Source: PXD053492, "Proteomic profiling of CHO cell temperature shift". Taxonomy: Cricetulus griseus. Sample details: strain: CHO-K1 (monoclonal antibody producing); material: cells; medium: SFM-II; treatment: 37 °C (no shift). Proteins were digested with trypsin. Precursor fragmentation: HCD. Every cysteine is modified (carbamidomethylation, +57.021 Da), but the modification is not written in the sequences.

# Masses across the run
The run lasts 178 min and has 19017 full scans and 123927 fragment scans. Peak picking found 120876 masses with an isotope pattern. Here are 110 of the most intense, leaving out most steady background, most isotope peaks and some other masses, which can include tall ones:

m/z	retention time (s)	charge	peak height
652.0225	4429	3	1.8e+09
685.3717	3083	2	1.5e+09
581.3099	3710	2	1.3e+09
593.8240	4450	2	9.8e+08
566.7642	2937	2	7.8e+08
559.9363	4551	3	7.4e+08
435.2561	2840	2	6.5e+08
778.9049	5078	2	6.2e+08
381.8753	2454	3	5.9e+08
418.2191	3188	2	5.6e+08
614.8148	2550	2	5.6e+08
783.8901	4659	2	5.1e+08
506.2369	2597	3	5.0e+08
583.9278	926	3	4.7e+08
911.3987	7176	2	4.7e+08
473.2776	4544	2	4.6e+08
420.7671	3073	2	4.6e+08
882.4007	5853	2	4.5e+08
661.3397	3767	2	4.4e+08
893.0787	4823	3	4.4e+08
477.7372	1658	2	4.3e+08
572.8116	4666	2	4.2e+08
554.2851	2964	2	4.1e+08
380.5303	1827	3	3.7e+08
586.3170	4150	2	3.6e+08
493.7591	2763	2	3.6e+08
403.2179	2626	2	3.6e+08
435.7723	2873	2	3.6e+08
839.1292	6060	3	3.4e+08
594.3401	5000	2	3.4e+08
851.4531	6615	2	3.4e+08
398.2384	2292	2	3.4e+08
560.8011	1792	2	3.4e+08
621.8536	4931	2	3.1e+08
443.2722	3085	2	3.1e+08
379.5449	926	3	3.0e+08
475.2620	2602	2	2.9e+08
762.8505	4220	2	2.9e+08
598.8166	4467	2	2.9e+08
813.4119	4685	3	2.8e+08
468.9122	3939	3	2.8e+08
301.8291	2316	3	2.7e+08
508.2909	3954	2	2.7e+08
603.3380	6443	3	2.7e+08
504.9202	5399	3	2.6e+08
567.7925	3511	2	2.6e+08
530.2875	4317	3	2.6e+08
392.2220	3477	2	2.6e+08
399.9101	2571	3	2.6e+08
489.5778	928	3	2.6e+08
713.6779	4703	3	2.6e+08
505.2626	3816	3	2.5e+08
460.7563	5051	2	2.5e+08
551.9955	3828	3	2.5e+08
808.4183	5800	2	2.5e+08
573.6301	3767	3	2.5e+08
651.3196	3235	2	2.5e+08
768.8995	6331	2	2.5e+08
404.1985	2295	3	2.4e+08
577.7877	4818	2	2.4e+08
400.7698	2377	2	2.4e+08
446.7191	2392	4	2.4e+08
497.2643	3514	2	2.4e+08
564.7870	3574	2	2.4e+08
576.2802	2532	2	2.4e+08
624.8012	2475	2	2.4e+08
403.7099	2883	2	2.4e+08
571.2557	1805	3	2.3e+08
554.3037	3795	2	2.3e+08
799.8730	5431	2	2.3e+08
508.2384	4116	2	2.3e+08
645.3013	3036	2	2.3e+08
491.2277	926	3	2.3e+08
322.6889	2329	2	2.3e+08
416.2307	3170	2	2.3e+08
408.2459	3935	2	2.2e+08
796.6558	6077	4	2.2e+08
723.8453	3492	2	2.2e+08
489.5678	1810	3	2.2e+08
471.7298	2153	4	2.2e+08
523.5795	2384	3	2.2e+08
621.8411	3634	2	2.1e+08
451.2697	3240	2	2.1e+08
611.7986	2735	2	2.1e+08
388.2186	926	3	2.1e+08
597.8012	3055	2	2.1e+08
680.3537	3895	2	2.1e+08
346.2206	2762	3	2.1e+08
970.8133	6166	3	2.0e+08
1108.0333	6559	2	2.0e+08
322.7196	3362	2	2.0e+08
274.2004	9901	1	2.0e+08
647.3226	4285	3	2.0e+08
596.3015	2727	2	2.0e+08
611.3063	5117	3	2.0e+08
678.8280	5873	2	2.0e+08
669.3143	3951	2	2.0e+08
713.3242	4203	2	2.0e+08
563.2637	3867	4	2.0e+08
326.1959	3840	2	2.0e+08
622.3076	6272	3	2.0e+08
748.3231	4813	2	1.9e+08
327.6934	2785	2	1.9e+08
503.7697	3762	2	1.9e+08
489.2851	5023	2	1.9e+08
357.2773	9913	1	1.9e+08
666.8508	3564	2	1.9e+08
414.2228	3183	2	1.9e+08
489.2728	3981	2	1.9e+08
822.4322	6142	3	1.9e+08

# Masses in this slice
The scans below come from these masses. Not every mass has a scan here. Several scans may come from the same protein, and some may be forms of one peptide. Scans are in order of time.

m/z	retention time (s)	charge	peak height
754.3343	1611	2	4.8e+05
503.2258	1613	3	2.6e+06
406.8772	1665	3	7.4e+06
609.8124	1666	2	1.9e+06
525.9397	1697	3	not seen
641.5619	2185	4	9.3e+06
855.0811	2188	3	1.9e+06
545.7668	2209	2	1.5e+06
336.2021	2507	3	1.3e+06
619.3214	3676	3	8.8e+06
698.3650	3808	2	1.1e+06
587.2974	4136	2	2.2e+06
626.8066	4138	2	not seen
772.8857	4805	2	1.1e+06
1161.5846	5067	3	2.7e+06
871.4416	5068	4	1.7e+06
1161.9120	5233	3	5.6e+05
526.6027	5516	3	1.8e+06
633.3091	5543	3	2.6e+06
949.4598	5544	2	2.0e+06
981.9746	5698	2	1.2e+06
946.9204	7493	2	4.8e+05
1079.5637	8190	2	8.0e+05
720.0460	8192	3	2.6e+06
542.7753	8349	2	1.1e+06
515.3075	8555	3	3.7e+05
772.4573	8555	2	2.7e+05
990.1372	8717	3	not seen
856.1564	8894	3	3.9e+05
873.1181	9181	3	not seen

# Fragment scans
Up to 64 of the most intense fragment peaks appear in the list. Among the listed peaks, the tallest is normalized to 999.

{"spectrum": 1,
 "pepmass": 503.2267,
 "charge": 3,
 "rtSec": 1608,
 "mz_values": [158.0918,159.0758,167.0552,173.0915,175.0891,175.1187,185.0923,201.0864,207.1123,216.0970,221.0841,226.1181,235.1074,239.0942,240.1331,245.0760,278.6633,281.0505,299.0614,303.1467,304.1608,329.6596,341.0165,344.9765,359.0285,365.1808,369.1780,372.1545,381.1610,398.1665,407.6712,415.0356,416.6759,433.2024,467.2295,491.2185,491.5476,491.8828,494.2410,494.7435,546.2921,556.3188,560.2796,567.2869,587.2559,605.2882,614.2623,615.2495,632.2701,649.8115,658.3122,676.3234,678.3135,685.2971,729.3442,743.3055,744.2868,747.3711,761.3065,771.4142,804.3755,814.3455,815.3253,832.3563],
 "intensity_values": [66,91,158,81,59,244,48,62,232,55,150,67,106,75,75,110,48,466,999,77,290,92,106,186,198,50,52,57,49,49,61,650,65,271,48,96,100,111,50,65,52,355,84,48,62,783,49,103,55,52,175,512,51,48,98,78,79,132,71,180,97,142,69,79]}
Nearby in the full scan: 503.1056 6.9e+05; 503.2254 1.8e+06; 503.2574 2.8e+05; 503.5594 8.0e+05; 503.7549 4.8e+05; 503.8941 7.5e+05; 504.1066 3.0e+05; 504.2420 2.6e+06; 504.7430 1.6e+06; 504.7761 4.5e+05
Marked peaks: 158.0918 = y(1)-NH3 | 173.0915 = internal-AT | 175.1187 = y(1) | 185.0923 = b(3)-NH3++ | 201.0864 = internal-EA | 240.1331 = b(2)-NH3 | 245.0760 = internal-DE | 303.1467 = y(5)++ | 304.1608 = y(2) | 329.6596 = y(6)-H2O++ | 365.1808 = y(7)-H2O++ | 369.1780 = b(3)-NH3 | 372.1545 = b(6)-H2O++ | 381.1610 = b(6)++ | 407.6712 = b(7)-H2O++ | 416.6759 = b(7)++ | 433.2024 = y(3) | 605.2882 = y(5) | 614.2623 = b(5)-H2O | 615.2495 = b(5)-NH3 | 632.2701 = b(5) | 658.3122 = y(6)-H2O | 676.3234 = y(6) | 729.3442 = y(7)-H2O | 743.3055 = b(6)-H2O | 744.2868 = b(6)-NH3 | 747.3711 = y(7) | 761.3065 = b(6) | 814.3455 = b(7)-H2O | 815.3253 = b(7)-NH3 | 832.3563 = b(7)
Candidate sequences: {"QKEMDEAATAEER": "99%"}

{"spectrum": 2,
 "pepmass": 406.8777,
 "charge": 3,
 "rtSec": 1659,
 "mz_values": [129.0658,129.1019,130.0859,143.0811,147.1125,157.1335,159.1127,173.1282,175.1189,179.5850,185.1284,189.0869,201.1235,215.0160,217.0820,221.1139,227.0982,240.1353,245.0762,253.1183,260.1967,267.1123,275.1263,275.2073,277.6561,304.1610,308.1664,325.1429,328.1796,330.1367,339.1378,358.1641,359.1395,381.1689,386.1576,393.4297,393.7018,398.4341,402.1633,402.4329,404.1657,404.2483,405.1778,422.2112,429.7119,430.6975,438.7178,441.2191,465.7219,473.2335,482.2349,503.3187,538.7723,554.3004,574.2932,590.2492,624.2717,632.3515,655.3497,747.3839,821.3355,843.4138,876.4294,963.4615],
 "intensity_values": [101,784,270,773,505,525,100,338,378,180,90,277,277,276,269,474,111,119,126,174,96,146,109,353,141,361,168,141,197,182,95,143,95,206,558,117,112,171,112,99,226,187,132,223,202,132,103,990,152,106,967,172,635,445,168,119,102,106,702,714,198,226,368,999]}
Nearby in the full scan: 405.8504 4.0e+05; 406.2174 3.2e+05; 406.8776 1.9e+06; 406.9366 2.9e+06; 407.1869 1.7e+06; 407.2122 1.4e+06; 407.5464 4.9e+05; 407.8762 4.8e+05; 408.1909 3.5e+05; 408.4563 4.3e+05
Marked peaks: 129.1019 = y(1)-H2O | 130.0859 = y(1)-NH3 | 143.0811 = b(2) | 147.1125 = y(1) | 275.2073 = y(2) | 308.1664 = y(5)-NH3++ | 404.2483 = y(3) | 429.7119 = y(7)-H2O++ | 438.7178 = y(7)++ | 473.2335 = y(8)-H2O++ | 482.2349 = y(8)++ | 503.3187 = y(4) | 538.7723 = y(9)++ | 574.2932 = y(10)++ | 747.3839 = y(6) | 876.4294 = y(7) | 963.4615 = y(8)
Candidate sequences: {"AALSEDEVEKK": "99%"}

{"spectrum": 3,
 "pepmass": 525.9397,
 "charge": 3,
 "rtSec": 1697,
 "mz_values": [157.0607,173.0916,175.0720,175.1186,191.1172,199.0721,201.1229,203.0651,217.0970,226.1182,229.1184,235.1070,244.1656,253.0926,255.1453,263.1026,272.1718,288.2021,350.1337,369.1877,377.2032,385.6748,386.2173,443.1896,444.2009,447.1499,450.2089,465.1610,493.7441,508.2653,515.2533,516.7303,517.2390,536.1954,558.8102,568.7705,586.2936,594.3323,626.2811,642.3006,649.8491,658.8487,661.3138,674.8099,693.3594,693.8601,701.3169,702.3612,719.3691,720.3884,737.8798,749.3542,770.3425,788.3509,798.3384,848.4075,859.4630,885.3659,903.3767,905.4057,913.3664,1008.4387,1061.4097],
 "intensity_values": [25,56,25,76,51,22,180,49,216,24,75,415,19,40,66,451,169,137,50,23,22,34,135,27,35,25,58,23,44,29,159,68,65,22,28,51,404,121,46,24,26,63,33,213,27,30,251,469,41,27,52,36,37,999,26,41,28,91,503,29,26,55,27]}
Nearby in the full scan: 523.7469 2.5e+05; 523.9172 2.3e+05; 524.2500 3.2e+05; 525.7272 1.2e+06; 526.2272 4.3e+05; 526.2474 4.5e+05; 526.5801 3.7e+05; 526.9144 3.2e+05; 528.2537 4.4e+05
Marked peaks: 173.0916 = b(2) | 175.1186 = y(1) | 493.7441 = b(10)++ | 558.8102 = y(10)++ | 594.3323 = y(11)++ | 649.8491 = y(12)-H2O++ | 658.8487 = y(12)++ | 693.3594 = y(13)-H2O++ | 693.8601 = y(13)-NH3++ | 702.3612 = y(13)++ | 737.8798 = y(14)++ | 859.4630 = y(8)
Candidate sequences: {"TASEATRPATSTLNR": "99%"}

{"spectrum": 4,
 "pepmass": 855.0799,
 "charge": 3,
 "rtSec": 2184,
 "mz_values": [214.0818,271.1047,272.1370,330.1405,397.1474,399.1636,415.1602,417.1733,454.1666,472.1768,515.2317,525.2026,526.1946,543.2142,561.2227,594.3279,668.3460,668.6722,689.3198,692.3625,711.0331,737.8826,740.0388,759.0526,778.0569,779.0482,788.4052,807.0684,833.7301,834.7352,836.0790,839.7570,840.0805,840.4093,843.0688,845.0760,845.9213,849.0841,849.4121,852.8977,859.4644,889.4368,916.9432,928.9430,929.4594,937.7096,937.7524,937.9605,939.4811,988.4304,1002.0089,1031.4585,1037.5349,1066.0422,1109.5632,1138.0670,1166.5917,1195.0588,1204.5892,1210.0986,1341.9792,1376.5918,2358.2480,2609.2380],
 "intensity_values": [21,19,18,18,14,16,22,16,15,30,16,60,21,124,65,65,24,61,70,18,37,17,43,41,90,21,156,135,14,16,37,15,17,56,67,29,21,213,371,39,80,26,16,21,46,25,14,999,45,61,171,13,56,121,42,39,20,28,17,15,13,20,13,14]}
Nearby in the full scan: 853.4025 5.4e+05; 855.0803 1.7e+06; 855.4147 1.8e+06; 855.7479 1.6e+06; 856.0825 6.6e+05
Compared with scan 3, this peptide measures about 987.42 Da heavier. Recurring here: that scan's y(8), y(11)++ and y(14)++.
Marked peaks: 214.0818 = b(3)-H2O | 271.1047 = b(4)-H2O | 272.1370 = y(2)-NH3 | 415.1602 = b(6)-H2O | 472.1768 = b(7)-H2O | 543.2142 = b(8)-H2O | 561.2227 = b(8) | 594.3279 = y(11)++ | 689.3198 = b(9) | 737.8826 = y(14)++ | 778.0569 = y(24)+++ | 788.4052 = y(15)++ | 807.0684 = y(25)+++ | 836.0790 = y(26)+++ | 845.9213 = y(16)++ | 849.0841 = parent-H2O+++ | 849.4121 = parent-NH3+++ | 852.8977 = b(19)++ | 859.4644 = y(8) | 889.4368 = y(17)++ | 929.4594 = y(18)-NH3++ | 937.9605 = y(18)++ | 988.4304 = b(12) | 1002.0089 = y(19)++ | 1037.5349 = y(20)++ | 1066.0422 = y(21)++ | 1109.5632 = y(22)++ | 1138.0670 = y(23)++ | 1166.5917 = y(24)++ | 1195.0588 = b(26)++ | 1210.0986 = y(25)++ | 1376.5918 = b(16)
Candidate sequences: {"GSSGGSGAKPSDTASEATRPATSTLNR": "99%"}

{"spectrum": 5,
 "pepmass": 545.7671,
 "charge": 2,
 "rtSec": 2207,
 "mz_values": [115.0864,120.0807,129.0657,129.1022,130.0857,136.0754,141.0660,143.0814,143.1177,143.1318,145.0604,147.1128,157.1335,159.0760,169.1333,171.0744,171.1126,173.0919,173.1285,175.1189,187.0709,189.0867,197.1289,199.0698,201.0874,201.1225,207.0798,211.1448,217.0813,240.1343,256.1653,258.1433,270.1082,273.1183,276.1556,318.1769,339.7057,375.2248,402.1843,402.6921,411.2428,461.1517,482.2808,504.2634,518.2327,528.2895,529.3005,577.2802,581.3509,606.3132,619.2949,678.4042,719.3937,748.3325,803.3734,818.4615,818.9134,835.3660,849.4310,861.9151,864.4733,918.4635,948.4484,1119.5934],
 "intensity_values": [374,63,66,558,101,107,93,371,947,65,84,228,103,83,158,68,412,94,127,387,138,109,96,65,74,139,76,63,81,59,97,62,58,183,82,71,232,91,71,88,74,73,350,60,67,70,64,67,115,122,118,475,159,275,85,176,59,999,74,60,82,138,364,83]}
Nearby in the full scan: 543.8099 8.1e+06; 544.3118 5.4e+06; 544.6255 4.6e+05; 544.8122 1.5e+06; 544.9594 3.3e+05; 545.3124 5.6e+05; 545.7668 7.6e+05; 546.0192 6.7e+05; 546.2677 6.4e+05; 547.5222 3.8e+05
Against scan 2, this peptide measures about 128.09 Da lighter. Shared peaks include that scan's b(2) and y(1). Moved by the same mass: that scan's y(3) to 276.1556 (y(2) here), y(4) to 375.2248 (y(3) here), y(6) to 619.2949 (y(5) here), y(7) to 748.3325 (y(6) here), y(8) to 835.3660 (y(7) here).
Marked peaks: 115.0864 = a(2) | 129.1022 = y(1)-H2O | 130.0857 = y(1)-NH3 | 143.0814 = b(2) | 147.1128 = y(1) | 256.1653 = b(3) | 258.1433 = y(2)-H2O | 276.1556 = y(2) | 375.2248 = y(3) | 461.1517 = internal-SEDE | 504.2634 = y(4) | 619.2949 = y(5) | 748.3325 = y(6) | 835.3660 = y(7) | 948.4484 = y(8)
Candidate sequences: {"AALSEDEVEK": "99%"}
Likely also present: SGQVLEVSGSK/2 at m/z 545.79, with 145.0604 = b(2) | 273.1183 = b(3) | 606.3132 = y(6) | 719.3937 = y(7) | 818.4615 = y(8)

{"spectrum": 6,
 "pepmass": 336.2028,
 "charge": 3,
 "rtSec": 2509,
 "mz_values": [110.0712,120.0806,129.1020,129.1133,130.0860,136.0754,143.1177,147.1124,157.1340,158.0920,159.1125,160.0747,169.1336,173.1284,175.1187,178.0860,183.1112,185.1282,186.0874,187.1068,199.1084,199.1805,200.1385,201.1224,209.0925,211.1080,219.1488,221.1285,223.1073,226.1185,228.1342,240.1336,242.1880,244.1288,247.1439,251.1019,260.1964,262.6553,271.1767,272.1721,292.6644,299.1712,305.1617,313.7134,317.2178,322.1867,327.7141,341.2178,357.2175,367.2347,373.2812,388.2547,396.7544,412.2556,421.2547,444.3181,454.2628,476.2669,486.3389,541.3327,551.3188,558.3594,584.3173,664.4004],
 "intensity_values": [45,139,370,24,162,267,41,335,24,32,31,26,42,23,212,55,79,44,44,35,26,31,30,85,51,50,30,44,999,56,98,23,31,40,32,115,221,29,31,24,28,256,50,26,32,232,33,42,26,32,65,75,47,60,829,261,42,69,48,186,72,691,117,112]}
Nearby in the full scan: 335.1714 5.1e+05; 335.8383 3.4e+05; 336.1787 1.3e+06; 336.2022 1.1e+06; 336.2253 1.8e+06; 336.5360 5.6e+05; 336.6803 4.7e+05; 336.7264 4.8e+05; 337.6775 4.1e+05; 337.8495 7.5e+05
Marked peaks: 129.1020 = y(1)-H2O | 130.0860 = y(1)-NH3 | 136.0754 = imm Y | 147.1124 = y(1) | 159.1125 = y(3)++ | 187.1068 = a(2) | 242.1880 = y(2)-H2O | 260.1964 = y(2) | 317.2178 = y(3) | 388.2547 = y(4) | 396.7544 = y(7)++ | 454.2628 = y(8)++ | 551.3188 = y(5) | 664.4004 = y(6)
Candidate sequences: {"VDKLYAGLK": "99%"}

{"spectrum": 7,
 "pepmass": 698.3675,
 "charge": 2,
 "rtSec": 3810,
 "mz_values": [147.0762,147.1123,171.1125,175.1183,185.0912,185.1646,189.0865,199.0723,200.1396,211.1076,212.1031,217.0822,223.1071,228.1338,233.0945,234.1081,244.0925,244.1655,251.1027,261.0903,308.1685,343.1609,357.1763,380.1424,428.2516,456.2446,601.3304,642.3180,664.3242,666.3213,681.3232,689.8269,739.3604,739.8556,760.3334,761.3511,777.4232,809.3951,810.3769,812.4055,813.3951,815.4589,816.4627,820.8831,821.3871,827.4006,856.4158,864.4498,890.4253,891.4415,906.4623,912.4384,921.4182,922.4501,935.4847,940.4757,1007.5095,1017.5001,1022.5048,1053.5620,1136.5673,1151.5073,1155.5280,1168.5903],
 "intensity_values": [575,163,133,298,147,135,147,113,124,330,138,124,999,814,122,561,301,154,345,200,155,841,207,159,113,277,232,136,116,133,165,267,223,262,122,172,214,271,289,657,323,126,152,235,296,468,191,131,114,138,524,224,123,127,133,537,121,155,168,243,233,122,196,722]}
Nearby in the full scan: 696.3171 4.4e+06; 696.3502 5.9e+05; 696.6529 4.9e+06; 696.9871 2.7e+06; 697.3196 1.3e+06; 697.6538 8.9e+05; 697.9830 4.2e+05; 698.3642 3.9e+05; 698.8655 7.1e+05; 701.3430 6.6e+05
Marked peaks: 147.0762 = y(1) | 200.1396 = a(2) | 211.1076 = b(2)-NH3 | 217.0822 = y(2)-NH3 | 228.1338 = b(2) | 234.1081 = y(2) | 308.1685 = internal-GHL | 343.1609 = b(3) | 357.1763 = internal-QDL | 428.2516 = a(4) | 456.2446 = b(4) | 642.3180 = y(6) | 809.3951 = y(8)-H2O | 810.3769 = y(8)-NH3 | 827.4006 = y(8) | 940.4757 = y(9) | 1053.5620 = y(10) | 1168.5903 = y(11)
Candidate sequences: {"VQDLIQGHLSASQ": "90%"}

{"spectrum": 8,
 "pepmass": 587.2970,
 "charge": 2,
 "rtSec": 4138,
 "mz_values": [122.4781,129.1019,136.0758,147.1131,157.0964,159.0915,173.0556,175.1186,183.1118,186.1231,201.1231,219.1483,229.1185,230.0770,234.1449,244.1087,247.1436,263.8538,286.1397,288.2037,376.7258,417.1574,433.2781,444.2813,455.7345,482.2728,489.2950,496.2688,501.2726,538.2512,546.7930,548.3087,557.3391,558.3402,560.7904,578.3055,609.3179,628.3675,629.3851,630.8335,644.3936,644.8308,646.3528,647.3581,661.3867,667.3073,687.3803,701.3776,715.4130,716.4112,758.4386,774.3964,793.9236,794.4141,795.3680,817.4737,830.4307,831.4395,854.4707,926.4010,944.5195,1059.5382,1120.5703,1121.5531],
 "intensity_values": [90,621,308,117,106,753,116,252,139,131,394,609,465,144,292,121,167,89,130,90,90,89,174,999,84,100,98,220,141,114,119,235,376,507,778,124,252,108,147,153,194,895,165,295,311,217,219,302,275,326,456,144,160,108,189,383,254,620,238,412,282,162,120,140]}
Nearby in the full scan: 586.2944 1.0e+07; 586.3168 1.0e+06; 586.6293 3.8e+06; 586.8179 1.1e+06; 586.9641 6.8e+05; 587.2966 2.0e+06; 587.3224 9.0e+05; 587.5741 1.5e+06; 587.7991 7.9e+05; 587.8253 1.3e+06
Marked peaks: 129.1019 = y(1)-H2O | 147.1131 = y(1) | 159.0915 = imm W | 173.0556 = b(2) | 230.0770 = b(3) | 234.1449 = y(2) | 444.2813 = y(4) | 501.2726 = y(9)++ | 644.3936 = y(6) | 758.4386 = y(7) | 944.5195 = y(8)
Candidate sequences: {"DGGWNTVPISK": "99%"}

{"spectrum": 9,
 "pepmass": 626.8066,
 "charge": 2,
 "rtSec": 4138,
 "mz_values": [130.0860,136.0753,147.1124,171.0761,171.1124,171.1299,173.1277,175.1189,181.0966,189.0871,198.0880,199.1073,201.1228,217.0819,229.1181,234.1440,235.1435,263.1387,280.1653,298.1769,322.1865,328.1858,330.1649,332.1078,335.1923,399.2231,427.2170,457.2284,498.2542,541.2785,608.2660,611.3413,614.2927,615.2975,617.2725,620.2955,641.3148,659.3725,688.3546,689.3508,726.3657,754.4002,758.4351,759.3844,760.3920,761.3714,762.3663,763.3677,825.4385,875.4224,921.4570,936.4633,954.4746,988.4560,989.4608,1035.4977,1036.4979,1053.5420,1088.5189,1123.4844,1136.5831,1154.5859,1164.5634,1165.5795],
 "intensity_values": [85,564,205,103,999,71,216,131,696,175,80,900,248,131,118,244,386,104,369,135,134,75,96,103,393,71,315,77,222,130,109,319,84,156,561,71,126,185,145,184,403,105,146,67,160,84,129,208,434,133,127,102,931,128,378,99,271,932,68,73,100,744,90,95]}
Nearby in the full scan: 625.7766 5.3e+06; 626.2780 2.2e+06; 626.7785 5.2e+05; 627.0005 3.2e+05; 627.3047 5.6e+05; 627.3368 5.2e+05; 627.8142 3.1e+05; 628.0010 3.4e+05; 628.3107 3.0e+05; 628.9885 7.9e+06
Marked peaks: 130.0860 = y(1)-NH3 | 136.0753 = imm Y | 147.1124 = y(1) | 189.0871 = a(2) | 217.0819 = b(2) | 332.1078 = b(3) | 659.3725 = y(6) | 758.4351 = y(7) | 1165.5795 = y(10)
Candidate sequences: {"SEDYVDIVQGK": "85%"}

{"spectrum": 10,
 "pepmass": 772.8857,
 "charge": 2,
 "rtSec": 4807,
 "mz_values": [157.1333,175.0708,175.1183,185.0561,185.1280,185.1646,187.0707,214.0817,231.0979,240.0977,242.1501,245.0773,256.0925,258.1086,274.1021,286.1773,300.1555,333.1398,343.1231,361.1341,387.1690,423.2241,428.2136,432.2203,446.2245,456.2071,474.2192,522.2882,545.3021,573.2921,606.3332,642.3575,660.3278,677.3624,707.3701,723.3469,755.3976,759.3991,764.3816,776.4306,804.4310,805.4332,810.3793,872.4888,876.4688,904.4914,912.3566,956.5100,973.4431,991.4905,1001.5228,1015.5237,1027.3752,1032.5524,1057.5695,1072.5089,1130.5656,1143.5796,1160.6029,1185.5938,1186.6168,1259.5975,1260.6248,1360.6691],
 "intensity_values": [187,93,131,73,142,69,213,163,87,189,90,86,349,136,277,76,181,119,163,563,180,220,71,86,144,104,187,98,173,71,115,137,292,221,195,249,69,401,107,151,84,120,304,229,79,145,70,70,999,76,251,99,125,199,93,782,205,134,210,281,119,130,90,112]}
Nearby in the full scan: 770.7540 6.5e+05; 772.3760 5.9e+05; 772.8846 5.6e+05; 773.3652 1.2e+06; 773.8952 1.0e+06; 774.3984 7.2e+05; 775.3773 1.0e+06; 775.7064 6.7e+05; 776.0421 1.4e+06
Marked peaks: 157.1333 = a(2) | 175.1183 = y(1) | 185.1280 = b(2) | 286.1773 = b(3) | 432.2203 = y(3) | 545.3021 = y(4) | 660.3278 = y(5) | 759.3991 = y(6) | 764.3816 = parent-NH3++ | 872.4888 = y(7) | 1001.5228 = y(8) | 1130.5656 = y(9) | 1259.5975 = y(10) | 1360.6691 = y(11)
Candidate sequences: {"ALTEEEIVDLQER": "90%"}

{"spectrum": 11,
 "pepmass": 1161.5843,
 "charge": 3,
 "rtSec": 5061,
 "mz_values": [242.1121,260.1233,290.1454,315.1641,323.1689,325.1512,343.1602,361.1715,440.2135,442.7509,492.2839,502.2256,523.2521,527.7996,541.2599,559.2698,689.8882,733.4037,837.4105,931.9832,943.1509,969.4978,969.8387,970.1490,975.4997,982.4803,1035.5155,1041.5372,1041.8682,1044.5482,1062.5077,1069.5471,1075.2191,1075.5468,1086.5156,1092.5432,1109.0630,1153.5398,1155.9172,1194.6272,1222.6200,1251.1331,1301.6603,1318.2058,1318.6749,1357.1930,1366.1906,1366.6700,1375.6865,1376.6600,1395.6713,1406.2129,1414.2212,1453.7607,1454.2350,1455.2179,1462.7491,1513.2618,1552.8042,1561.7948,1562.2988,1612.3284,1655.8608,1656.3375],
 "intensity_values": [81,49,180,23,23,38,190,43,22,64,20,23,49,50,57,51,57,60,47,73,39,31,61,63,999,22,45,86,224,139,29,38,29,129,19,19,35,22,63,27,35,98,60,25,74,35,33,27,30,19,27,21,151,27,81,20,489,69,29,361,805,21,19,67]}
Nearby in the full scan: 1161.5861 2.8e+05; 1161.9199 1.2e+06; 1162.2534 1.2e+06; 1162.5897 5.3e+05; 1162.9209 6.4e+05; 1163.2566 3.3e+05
Marked peaks: 242.1121 = b(3)-H2O | 260.1233 = b(3) | 290.1454 = y(2) | 323.1689 = internal-PPQ | 343.1602 = b(4)-H2O | 361.1715 = b(4) | 440.2135 = b(5)-H2O | 442.7509 = y(7)++ | 492.2839 = y(8)++ | 502.2256 = y(4) | 527.7996 = y(9)++ | 541.2599 = b(6)-H2O | 559.2698 = b(6) | 689.8882 = y(12)++ | 733.4037 = y(13)++ | 931.9832 = y(17)++ | 982.4803 = b(10) | 1044.5482 = y(19)++ | 1075.2191 = y(31)+++ | 1109.0630 = y(20)++ | 1153.5398 = b(13) | 1155.9172 = parent-NH3+++ | 1222.6200 = y(23)++ | 1251.1331 = y(24)++ | 1301.6603 = y(25)++ | 1357.1930 = y(26)-NH3++ | 1395.6713 = b(15) | 1414.2212 = y(27)++ | 1453.7607 = y(28)-H2O++ | 1454.2350 = y(28)-NH3++ | 1462.7491 = y(28)++ | 1513.2618 = y(29)++ | 1552.8042 = y(30)-H2O++ | 1561.7948 = y(30)++ | 1562.2988 = y(30)++ 13C | 1612.3284 = y(31)++ | 1655.8608 = y(32)++
Candidate sequences: {"TASTPTPPQTGGGLEPQPNGESPQVAVIIRPDDR": "99%"}

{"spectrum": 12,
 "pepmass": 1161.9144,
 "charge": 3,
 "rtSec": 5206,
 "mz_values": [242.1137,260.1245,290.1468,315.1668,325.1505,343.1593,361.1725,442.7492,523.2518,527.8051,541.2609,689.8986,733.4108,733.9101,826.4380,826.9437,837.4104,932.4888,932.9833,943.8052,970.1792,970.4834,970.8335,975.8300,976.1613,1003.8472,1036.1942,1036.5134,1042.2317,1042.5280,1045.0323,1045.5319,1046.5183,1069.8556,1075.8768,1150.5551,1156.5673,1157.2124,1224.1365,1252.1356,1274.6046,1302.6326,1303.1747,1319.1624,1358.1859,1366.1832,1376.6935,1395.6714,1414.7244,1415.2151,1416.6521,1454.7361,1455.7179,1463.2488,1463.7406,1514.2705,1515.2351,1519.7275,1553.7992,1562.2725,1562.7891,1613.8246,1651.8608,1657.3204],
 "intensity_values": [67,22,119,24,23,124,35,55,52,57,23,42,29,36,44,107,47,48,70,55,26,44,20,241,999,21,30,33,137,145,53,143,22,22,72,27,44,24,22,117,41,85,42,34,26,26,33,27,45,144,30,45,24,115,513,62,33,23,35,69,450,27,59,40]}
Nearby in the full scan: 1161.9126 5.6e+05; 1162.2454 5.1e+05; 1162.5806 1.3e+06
Relative to scan 11, this peptide measures about 0.99 Da heavier. The peaks in common include that scan's b(3), b(4), b(15), y(2), y(7)++, y(9)++, y(12)++ and y(13)++. Shifted by that mass, divided by the ion's charge: that scan's y(17)++ to 932.4888, y(19)++ to 1045.0323, y(27)++ to 1414.7244, y(28)++ to 1463.2488, y(30)++ to 1562.2725.
Marked peaks: 242.1137 = b(3)-H2O | 260.1245 = b(3) | 290.1468 = y(2) | 343.1593 = b(4)-H2O | 361.1725 = b(4) | 442.7492 = y(7)++ | 527.8051 = y(9)++ | 541.2609 = b(6)-H2O | 689.8986 = y(12)++ | 733.4108 = y(13)++ | 733.9101 = y(13)++ 13C | 826.4380 = y(15)++ | 932.4888 = y(17)++ | 932.9833 = y(17)++ 13C | 1036.5134 = y(19)-NH3++ | 1045.0323 = y(19)++ | 1366.1832 = y(26)++ | 1395.6714 = b(15) | 1414.7244 = y(27)++ | 1415.2151 = y(27)++ 13C | 1454.7361 = y(28)-NH3++ | 1463.2488 = y(28)++ | 1553.7992 = y(30)-NH3++ | 1562.2725 = y(30)++ | 1651.8608 = y(15)
Candidate sequences: {"TASTPTPPQTGGGLEPQPN(+0.98)GESPQVAVIIRPDDR": "90%"}

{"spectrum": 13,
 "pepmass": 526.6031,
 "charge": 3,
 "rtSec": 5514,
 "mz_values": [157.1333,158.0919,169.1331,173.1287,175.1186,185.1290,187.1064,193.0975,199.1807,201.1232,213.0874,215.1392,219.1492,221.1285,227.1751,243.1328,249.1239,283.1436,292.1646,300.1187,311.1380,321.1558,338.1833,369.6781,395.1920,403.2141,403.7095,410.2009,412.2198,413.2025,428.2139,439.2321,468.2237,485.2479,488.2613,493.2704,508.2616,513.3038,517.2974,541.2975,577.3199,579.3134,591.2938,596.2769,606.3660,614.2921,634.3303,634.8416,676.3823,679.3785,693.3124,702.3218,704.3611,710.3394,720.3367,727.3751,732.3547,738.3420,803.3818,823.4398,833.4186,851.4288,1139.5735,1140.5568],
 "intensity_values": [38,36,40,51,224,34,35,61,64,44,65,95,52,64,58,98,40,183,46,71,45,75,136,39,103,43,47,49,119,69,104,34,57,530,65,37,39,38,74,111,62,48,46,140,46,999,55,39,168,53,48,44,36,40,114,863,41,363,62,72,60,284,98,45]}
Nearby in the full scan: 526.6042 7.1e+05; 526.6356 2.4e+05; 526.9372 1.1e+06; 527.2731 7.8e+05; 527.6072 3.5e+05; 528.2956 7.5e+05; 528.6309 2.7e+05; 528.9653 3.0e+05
Marked peaks: 158.0919 = y(1)-NH3 | 173.1287 = internal-SI-CO | 175.1186 = y(1) | 199.1807 = internal-IL-CO | 201.1232 = internal-SI | 213.0874 = internal-PD | 227.1751 = internal-IL | 243.1328 = y(3)++ | 283.1436 = a(2) | 292.1646 = internal-YK | 300.1187 = internal-PDS | 311.1380 = b(2) | 321.1558 = y(2)-NH3 | 338.1833 = y(2) | 369.6781 = b(6)++ | 412.2198 = y(6)-NH3++ | 413.2025 = internal-PDSI | 428.2139 = internal-KPDS | 439.2321 = b(3) | 468.2237 = y(3)-NH3 | 485.2479 = y(3) | 596.2769 = y(4)-H2O | 614.2921 = y(4) | 634.3303 = y(10)++ | 710.3394 = y(5)-NH3 | 720.3367 = b(6)-H2O | 727.3751 = y(5) | 738.3420 = b(6) | 823.4398 = y(6)-NH3 | 833.4186 = b(7)-H2O | 851.4288 = b(7) | 1139.5735 = y(9)
Candidate sequences: {"FYKPDSILEFYR": "99%"}

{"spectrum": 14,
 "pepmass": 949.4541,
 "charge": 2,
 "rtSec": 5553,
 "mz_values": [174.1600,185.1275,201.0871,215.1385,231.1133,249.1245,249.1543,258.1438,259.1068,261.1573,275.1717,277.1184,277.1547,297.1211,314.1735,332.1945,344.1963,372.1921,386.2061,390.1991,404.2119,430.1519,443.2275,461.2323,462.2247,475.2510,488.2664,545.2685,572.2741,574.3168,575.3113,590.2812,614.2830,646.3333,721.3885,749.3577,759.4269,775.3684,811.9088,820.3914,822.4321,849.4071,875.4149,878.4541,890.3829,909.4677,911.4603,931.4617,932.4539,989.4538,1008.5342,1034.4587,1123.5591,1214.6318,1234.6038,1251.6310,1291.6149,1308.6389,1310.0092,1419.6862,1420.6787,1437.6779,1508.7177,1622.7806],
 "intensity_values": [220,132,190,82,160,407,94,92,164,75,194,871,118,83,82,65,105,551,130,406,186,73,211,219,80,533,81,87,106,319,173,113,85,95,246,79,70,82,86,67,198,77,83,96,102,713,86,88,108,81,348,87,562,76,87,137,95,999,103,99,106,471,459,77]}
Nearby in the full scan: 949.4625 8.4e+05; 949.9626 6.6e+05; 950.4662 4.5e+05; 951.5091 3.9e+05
Marked peaks: 185.1275 = internal-LA | 201.0871 = internal-AE | 249.1245 = a(2) | 258.1438 = y(2)-NH3 | 259.1068 = b(2)-H2O | 261.1573 = internal-FL | 275.1717 = y(2) | 277.1184 = b(2) | 332.1945 = internal-FLA | 372.1921 = b(3)-H2O | 386.2061 = y(3)-H2O | 390.1991 = b(3) | 404.2119 = y(3) | 430.1519 = internal-EGQD | 443.2275 = b(4)-H2O | 461.2323 = b(4) | 475.2510 = y(4) | 572.2741 = b(5)-H2O | 574.3168 = y(5) | 590.2812 = b(5) | 721.3885 = y(6) | 775.3684 = b(7) | 822.4321 = y(7) | 890.3829 = b(8) | 909.4677 = y(8) | 989.4538 = b(9) | 1008.5342 = y(9) | 1123.5591 = y(10) | 1234.6038 = y(11)-NH3 | 1251.6310 = y(11) | 1291.6149 = y(12)-NH3 | 1308.6389 = y(12) | 1419.6862 = y(13)-H2O | 1420.6787 = y(13)-H2O 13C | 1437.6779 = y(13) | 1508.7177 = y(14)
Candidate sequences: {"EFLAEGQDVSTFVAEQK": "90%"}

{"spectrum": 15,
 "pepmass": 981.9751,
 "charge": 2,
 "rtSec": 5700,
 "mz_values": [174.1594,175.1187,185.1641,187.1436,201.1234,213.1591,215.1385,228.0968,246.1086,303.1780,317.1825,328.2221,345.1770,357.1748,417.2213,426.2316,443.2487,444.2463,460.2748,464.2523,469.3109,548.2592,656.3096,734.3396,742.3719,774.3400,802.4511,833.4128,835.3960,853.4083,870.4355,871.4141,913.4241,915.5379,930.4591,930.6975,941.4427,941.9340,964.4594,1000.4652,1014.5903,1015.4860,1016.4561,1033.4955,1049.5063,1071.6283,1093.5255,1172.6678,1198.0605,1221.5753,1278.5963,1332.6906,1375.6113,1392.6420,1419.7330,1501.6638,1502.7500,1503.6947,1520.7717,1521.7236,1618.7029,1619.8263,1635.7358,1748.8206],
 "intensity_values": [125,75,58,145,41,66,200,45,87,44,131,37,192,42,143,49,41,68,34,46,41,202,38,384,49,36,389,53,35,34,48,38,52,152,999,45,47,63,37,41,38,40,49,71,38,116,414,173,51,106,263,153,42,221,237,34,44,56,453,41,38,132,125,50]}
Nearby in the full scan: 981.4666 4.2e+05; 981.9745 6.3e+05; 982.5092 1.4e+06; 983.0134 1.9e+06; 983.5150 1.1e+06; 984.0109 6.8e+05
Marked peaks: 175.1187 = y(1) | 187.1436 = a(2) | 215.1385 = b(2) | 303.1780 = y(2) | 328.2221 = b(3) | 357.1748 = internal-LDQ | 417.2213 = y(3) | 443.2487 = b(4) | 548.2592 = y(4) | 734.3396 = y(5) | 742.3719 = b(7) | 833.4128 = y(6) | 853.4083 = b(8)-NH3 | 870.4355 = b(8) | 913.4241 = y(7)-NH3 | 930.4591 = y(7) | 1015.4860 = b(9)-H2O | 1016.4561 = b(9)-NH3 | 1033.4955 = b(9) | 1093.5255 = y(8) | 1221.5753 = y(9) | 1278.5963 = y(10) | 1375.6113 = y(11)-NH3 | 1392.6420 = y(11) | 1503.6947 = y(12)-NH3 | 1618.7029 = y(13)-NH3 | 1635.7358 = y(13) | 1748.8206 = y(14)
Candidate sequences: {"TLLDQNGQYPVWMNQR": "99%"}
Likely also present: TSGVVTSCTGVLPQLSMVK/2 at m/z 982.51, with 246.1086 = b(3) | 345.1770 = b(4) | 444.2463 = b(5) | 464.2523 = y(4) | 802.4511 = y(7) | 915.5379 = y(8) | 1071.6283 = y(10) | 1172.6678 = y(11) | 1332.6906 = y(12) | 1419.7330 = y(13) | 1520.7717 = y(14)

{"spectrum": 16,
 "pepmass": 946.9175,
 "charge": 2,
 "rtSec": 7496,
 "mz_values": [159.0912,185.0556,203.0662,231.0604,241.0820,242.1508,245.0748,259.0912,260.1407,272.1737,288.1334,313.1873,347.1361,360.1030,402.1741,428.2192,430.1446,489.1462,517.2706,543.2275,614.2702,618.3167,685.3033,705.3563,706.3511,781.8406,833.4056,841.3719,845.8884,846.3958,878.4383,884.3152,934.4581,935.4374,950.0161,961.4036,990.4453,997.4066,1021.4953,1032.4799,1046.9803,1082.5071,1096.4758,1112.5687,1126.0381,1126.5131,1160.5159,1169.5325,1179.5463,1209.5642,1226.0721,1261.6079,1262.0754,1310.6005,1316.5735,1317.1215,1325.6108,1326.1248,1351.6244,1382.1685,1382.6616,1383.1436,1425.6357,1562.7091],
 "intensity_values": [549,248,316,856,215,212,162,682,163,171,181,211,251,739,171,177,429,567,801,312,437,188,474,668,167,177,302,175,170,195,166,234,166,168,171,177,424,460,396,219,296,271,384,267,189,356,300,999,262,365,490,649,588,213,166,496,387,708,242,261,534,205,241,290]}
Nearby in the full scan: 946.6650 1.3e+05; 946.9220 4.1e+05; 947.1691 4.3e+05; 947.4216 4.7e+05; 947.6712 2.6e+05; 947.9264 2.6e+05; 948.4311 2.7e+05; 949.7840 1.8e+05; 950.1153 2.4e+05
Marked peaks: 185.0556 = b(2)-H2O | 203.0662 = b(2) | 517.2706 = y(5) | 618.3167 = y(6) | 705.3563 = y(7) | 781.8406 = y(15)++ | 833.4056 = y(8) | 845.8884 = y(16)++ | 846.3958 = y(16)++ 13C | 934.4581 = y(9) | 1021.4953 = y(10) | 1179.5463 = y(12) | 1310.6005 = y(13) | 1425.6357 = y(14) | 1562.7091 = y(15)
Candidate sequences: {"SDKHDMSASTQSTPASSR": "99%"}

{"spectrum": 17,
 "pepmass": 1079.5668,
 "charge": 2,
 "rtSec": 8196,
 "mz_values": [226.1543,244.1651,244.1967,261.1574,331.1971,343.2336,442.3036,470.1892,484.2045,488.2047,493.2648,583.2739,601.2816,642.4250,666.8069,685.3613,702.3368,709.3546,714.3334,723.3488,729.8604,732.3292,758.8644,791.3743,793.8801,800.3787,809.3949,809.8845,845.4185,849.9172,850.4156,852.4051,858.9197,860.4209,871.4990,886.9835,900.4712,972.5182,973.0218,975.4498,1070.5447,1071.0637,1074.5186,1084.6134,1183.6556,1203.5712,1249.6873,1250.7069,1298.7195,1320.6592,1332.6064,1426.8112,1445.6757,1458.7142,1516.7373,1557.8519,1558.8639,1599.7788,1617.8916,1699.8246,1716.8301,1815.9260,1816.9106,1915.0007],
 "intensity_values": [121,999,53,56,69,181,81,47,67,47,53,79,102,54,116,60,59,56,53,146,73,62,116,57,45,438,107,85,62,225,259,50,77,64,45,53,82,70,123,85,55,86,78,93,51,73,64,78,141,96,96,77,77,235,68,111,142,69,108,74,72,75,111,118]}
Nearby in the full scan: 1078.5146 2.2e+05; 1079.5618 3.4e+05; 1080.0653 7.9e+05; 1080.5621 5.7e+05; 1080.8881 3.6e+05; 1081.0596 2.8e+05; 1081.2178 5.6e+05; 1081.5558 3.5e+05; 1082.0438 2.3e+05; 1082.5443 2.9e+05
Marked peaks: 226.1543 = y(2)-H2O | 244.1651 = y(2) | 343.2336 = y(3) | 442.3036 = y(4) | 470.1892 = b(5)-H2O | 488.2047 = b(5) | 583.2739 = b(6)-H2O | 601.2816 = b(6) | 642.4250 = y(6) | 666.8069 = b(12)++ | 714.3334 = b(13)-H2O++ | 723.3488 = b(13)++ | 732.3292 = b(7) | 758.8644 = b(14)++ | 800.3787 = b(15)-H2O++ | 809.3949 = b(15)++ | 849.9172 = b(16)-H2O++ | 850.4156 = b(16)-NH3++ | 858.9197 = b(16)++ | 860.4209 = b(8) | 972.5182 = y(18)++ | 973.0218 = y(18)++ 13C | 975.4498 = b(9) | 1070.5447 = parent-H2O++ | 1071.0637 = parent-NH3++ | 1074.5186 = b(10) | 1084.6134 = y(10) | 1203.5712 = b(11) | 1298.7195 = y(12) | 1332.6064 = b(12) | 1426.8112 = y(13) | 1445.6757 = b(13) | 1516.7373 = b(14) | 1557.8519 = y(14) | 1558.8639 = y(14) 13C | 1599.7788 = b(15)-H2O | 1699.8246 = b(16)-NH3 | 1716.8301 = b(16) | 1815.9260 = b(17) | 1915.0007 = b(18)
Candidate sequences: {"VDGDTIMKDVEEIATVVVPK": "99%"}

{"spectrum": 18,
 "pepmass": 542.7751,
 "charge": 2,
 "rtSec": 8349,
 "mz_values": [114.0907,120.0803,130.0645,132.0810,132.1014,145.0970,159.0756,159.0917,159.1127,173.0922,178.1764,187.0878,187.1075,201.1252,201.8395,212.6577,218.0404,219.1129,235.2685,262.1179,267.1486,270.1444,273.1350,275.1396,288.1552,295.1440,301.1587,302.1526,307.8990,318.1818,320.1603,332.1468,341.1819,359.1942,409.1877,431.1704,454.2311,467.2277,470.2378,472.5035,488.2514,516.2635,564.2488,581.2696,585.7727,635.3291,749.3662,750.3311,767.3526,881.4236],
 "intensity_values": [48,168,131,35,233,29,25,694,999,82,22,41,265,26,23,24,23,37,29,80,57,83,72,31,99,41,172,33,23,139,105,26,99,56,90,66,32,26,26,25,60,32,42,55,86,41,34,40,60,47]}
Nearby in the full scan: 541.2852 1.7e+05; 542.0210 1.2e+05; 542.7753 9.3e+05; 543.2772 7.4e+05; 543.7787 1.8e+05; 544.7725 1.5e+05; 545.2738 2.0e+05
Marked peaks: 114.0907 = y(1)-H2O | 120.0803 = imm F | 132.1014 = y(1) | 145.0970 = internal-TA-CO | 159.0917 = imm W | 159.1127 = a(2) | 173.0922 = internal-TA | 187.1075 = b(2) | 201.1252 = internal-VT | 219.1129 = internal-AF | 262.1179 = internal-FN | 267.1486 = internal-FF-CO | 270.1444 = b(3)-H2O | 288.1552 = b(3) | 295.1440 = internal-FF | 318.1818 = y(2) | 320.1603 = internal-TAF | 341.1819 = b(4)-H2O | 359.1942 = b(4) | 409.1877 = internal-FFN | 467.2277 = internal-TAFF | 488.2514 = b(5)-H2O | 635.3291 = b(6)-H2O | 749.3662 = b(7)-H2O | 881.4236 = y(7)-NH3
Candidate sequences: {"SVTAFFNWL": "99%"}

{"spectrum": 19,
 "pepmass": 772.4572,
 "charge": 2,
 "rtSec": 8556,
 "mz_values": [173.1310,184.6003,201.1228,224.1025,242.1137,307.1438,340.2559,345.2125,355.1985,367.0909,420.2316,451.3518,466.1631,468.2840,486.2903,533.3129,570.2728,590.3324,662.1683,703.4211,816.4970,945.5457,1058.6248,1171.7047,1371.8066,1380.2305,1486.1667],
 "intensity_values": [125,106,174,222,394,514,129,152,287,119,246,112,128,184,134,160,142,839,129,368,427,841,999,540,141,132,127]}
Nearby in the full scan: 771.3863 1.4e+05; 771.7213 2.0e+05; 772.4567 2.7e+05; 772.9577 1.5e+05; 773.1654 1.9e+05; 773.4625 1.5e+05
Marked peaks: 201.1228 = internal-SL | 242.1137 = b(3)-H2O | 307.1438 = y(2) | 355.1985 = b(4)-H2O | 420.2316 = y(3) | 468.2840 = b(5)-H2O | 486.2903 = b(5) | 533.3129 = y(4) | 590.3324 = y(5) | 703.4211 = y(6) | 816.4970 = y(7) | 945.5457 = y(8) | 1058.6248 = y(9) | 1171.7047 = y(10) | 1371.8066 = y(12)
Candidate sequences: {"ATSLLLEILGLLCK": "99%"}

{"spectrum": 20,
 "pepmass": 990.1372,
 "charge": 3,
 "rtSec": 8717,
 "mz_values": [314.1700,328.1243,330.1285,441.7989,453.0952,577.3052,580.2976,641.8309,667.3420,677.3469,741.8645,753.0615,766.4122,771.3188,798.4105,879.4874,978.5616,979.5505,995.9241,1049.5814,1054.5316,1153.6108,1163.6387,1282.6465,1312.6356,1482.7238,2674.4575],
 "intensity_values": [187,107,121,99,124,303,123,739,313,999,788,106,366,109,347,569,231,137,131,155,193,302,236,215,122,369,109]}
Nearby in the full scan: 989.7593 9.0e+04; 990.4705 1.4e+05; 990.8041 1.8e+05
Marked peaks: 330.1285 = internal-AEE | 580.2976 = y(4) | 667.3420 = y(5) | 766.4122 = y(6) | 771.3188 = b(6) | 879.4874 = y(7) | 978.5616 = y(8) | 1049.5814 = y(9) | 1163.6387 = y(10)
Candidate sequences: {"ISYYDELCTSMAEELNAVIVSIEYR": "90%"}

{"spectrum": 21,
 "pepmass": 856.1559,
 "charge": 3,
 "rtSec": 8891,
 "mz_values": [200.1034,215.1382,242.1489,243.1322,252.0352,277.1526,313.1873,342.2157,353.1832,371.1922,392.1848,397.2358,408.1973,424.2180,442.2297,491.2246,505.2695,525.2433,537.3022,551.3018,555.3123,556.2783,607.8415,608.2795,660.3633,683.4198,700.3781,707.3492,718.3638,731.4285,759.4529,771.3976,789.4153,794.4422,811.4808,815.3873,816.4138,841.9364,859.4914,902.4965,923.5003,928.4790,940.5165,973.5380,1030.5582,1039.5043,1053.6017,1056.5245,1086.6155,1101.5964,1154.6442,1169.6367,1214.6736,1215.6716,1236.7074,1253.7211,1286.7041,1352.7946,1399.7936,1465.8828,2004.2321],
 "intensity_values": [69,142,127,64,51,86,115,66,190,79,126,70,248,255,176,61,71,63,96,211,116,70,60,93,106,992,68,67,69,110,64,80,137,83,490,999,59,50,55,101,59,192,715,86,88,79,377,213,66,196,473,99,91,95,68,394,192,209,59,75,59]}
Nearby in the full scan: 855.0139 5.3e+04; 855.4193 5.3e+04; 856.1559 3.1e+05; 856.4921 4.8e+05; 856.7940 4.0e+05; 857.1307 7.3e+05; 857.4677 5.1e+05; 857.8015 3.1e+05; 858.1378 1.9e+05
Marked peaks: 200.1034 = internal-QA | 215.1382 = a(2) | 242.1489 = internal-LQ | 243.1322 = b(2) | 313.1873 = internal-LQA | 342.2157 = y(6)++ | 353.1832 = b(3)-H2O | 371.1922 = b(3) | 424.2180 = b(4)-H2O | 442.2297 = b(4) | 537.3022 = b(5)-H2O | 555.3123 = b(5) | 683.4198 = y(6) | 700.3781 = b(6)-H2O | 718.3638 = b(6) | 771.3976 = b(7)-H2O | 789.4153 = b(7) | 794.4422 = y(7)-NH3 | 811.4808 = y(7) | 902.4965 = b(8) | 923.5003 = y(8)-NH3 | 940.5165 = y(8) | 1030.5582 = b(9) | 1053.6017 = y(9) | 1101.5964 = b(10) | 1154.6442 = y(10) | 1214.6736 = b(11) | 1215.6716 = b(11) 13C | 1236.7074 = y(11)-NH3 | 1253.7211 = y(11) | 1352.7946 = y(12) | 1465.8828 = y(13)
Candidate sequences: {"ELQALYALQALVVTLEQPANLLR": "99%"}
Likely also present: LYDIILQNLAELLQLPGLEEDR/3 at m/z 856.80, with 277.1526 = b(2) | 392.1848 = b(3) | 505.2695 = b(4) | 731.4285 = b(6) | 815.3873 = y(7) | 859.4914 = b(7) | 928.4790 = y(8) | 973.5380 = b(8) | 1086.6155 = b(9) | 1286.7041 = b(11)

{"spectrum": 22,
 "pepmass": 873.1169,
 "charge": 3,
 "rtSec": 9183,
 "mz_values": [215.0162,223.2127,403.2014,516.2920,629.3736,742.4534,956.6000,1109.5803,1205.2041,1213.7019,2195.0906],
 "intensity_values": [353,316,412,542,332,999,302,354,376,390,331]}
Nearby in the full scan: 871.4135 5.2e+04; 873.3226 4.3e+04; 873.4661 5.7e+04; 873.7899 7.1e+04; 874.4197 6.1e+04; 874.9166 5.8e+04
Marked peaks: 403.2014 = y(3) | 516.2920 = y(4) | 629.3736 = y(5) | 742.4534 = y(6) | 956.6000 = y(8) | 1213.7019 = y(10)
Candidate sequences: {"YESPASDLLEWIEQTIIILNNR": "90%"}

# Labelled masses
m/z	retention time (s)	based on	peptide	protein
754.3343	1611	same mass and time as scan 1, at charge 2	QKEMDEAATAEER	Eif4g1
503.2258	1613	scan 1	QKEMDEAATAEER	Eif4g1
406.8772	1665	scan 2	AALSEDEVEKK	Eif4g1
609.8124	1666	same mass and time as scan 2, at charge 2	AALSEDEVEKK	Eif4g1
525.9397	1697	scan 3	TASEATRPATSTLNR	Eif4g1
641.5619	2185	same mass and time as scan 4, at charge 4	GSSGGSGAKPSDTASEATRPATSTLNR	Eif4g1
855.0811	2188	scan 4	GSSGGSGAKPSDTASEATRPATSTLNR	Eif4g1
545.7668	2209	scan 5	AALSEDEVEK	Eif4g1
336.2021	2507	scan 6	VDKLYAGLK	Sptbn1
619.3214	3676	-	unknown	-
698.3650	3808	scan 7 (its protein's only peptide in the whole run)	VQDLIQGHLSASQ	Gemin6 (rests on one peptide)
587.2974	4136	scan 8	DGGWNTVPISK	Eif4g1
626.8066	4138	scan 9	SEDYVDIVQGK	Plod2
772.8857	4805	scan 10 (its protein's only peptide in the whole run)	ALTEEEIVDLQER	AP-1 complex-associated regulatory protein isoform X3 (A0A8C2LCA2) (rests on one peptide)
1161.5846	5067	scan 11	TASTPTPPQTGGGLEPQPNGESPQVAVIIRPDDR	Eif4g1
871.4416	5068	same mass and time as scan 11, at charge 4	TASTPTPPQTGGGLEPQPNGESPQVAVIIRPDDR	Eif4g1
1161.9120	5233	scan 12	TASTPTPPQTGGGLEPQPN(+0.98)GESPQVAVIIRPDDR	Eif4g1
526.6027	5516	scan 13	FYKPDSILEFYR	Mrpl3
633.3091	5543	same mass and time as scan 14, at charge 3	EFLAEGQDVSTFVAEQK	Eif4g1
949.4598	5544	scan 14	EFLAEGQDVSTFVAEQK	Eif4g1
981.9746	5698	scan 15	TLLDQNGQYPVWMNQR	Llph
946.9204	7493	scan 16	SDKHDMSASTQSTPASSR	Sptbn1
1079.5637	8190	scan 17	VDGDTIMKDVEEIATVVVPK	Llph
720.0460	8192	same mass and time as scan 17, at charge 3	VDGDTIMKDVEEIATVVVPK	Llph
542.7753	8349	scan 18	SVTAFFNWL	Eif4g1
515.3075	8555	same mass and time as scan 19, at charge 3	ATSLLLEILGLLCK	Eif4g1
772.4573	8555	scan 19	ATSLLLEILGLLCK	Eif4g1
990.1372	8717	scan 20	ISYYDELCTSMAEELNAVIVSIEYR	Nceh1
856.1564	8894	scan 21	ELQALYALQALVVTLEQPANLLR	Eif4g1
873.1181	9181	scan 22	YESPASDLLEWIEQTIIILNNR	a variant or close relative of Sptbn1

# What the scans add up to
- Scans 1, 2, 3, 4, 5, 8, 11, 12, 14, 18, 19 and 21: 11 peptides of Eukaryotic translation initiation factor 4, gamma 1 (Eif4g1, A0A8C2QPL5). These scans cover residues 209-242, 863-875, 1047-1057, 1094-1120, 1231-1241, 1368-1381, 1401-1417, 1517-1539 and 1577-1585 of its 1596 residues.
- Scans 6, 16 and 22: 3 peptides of Spectrin beta chain (Sptbn1, A0A8C2QCP7) or of its close relatives.
- Scans 15 and 17: 2 peptides of Protein LLP homolog (Llph, G3GY09). These scans cover residues 35-54 and 84-99 of its 125 residues.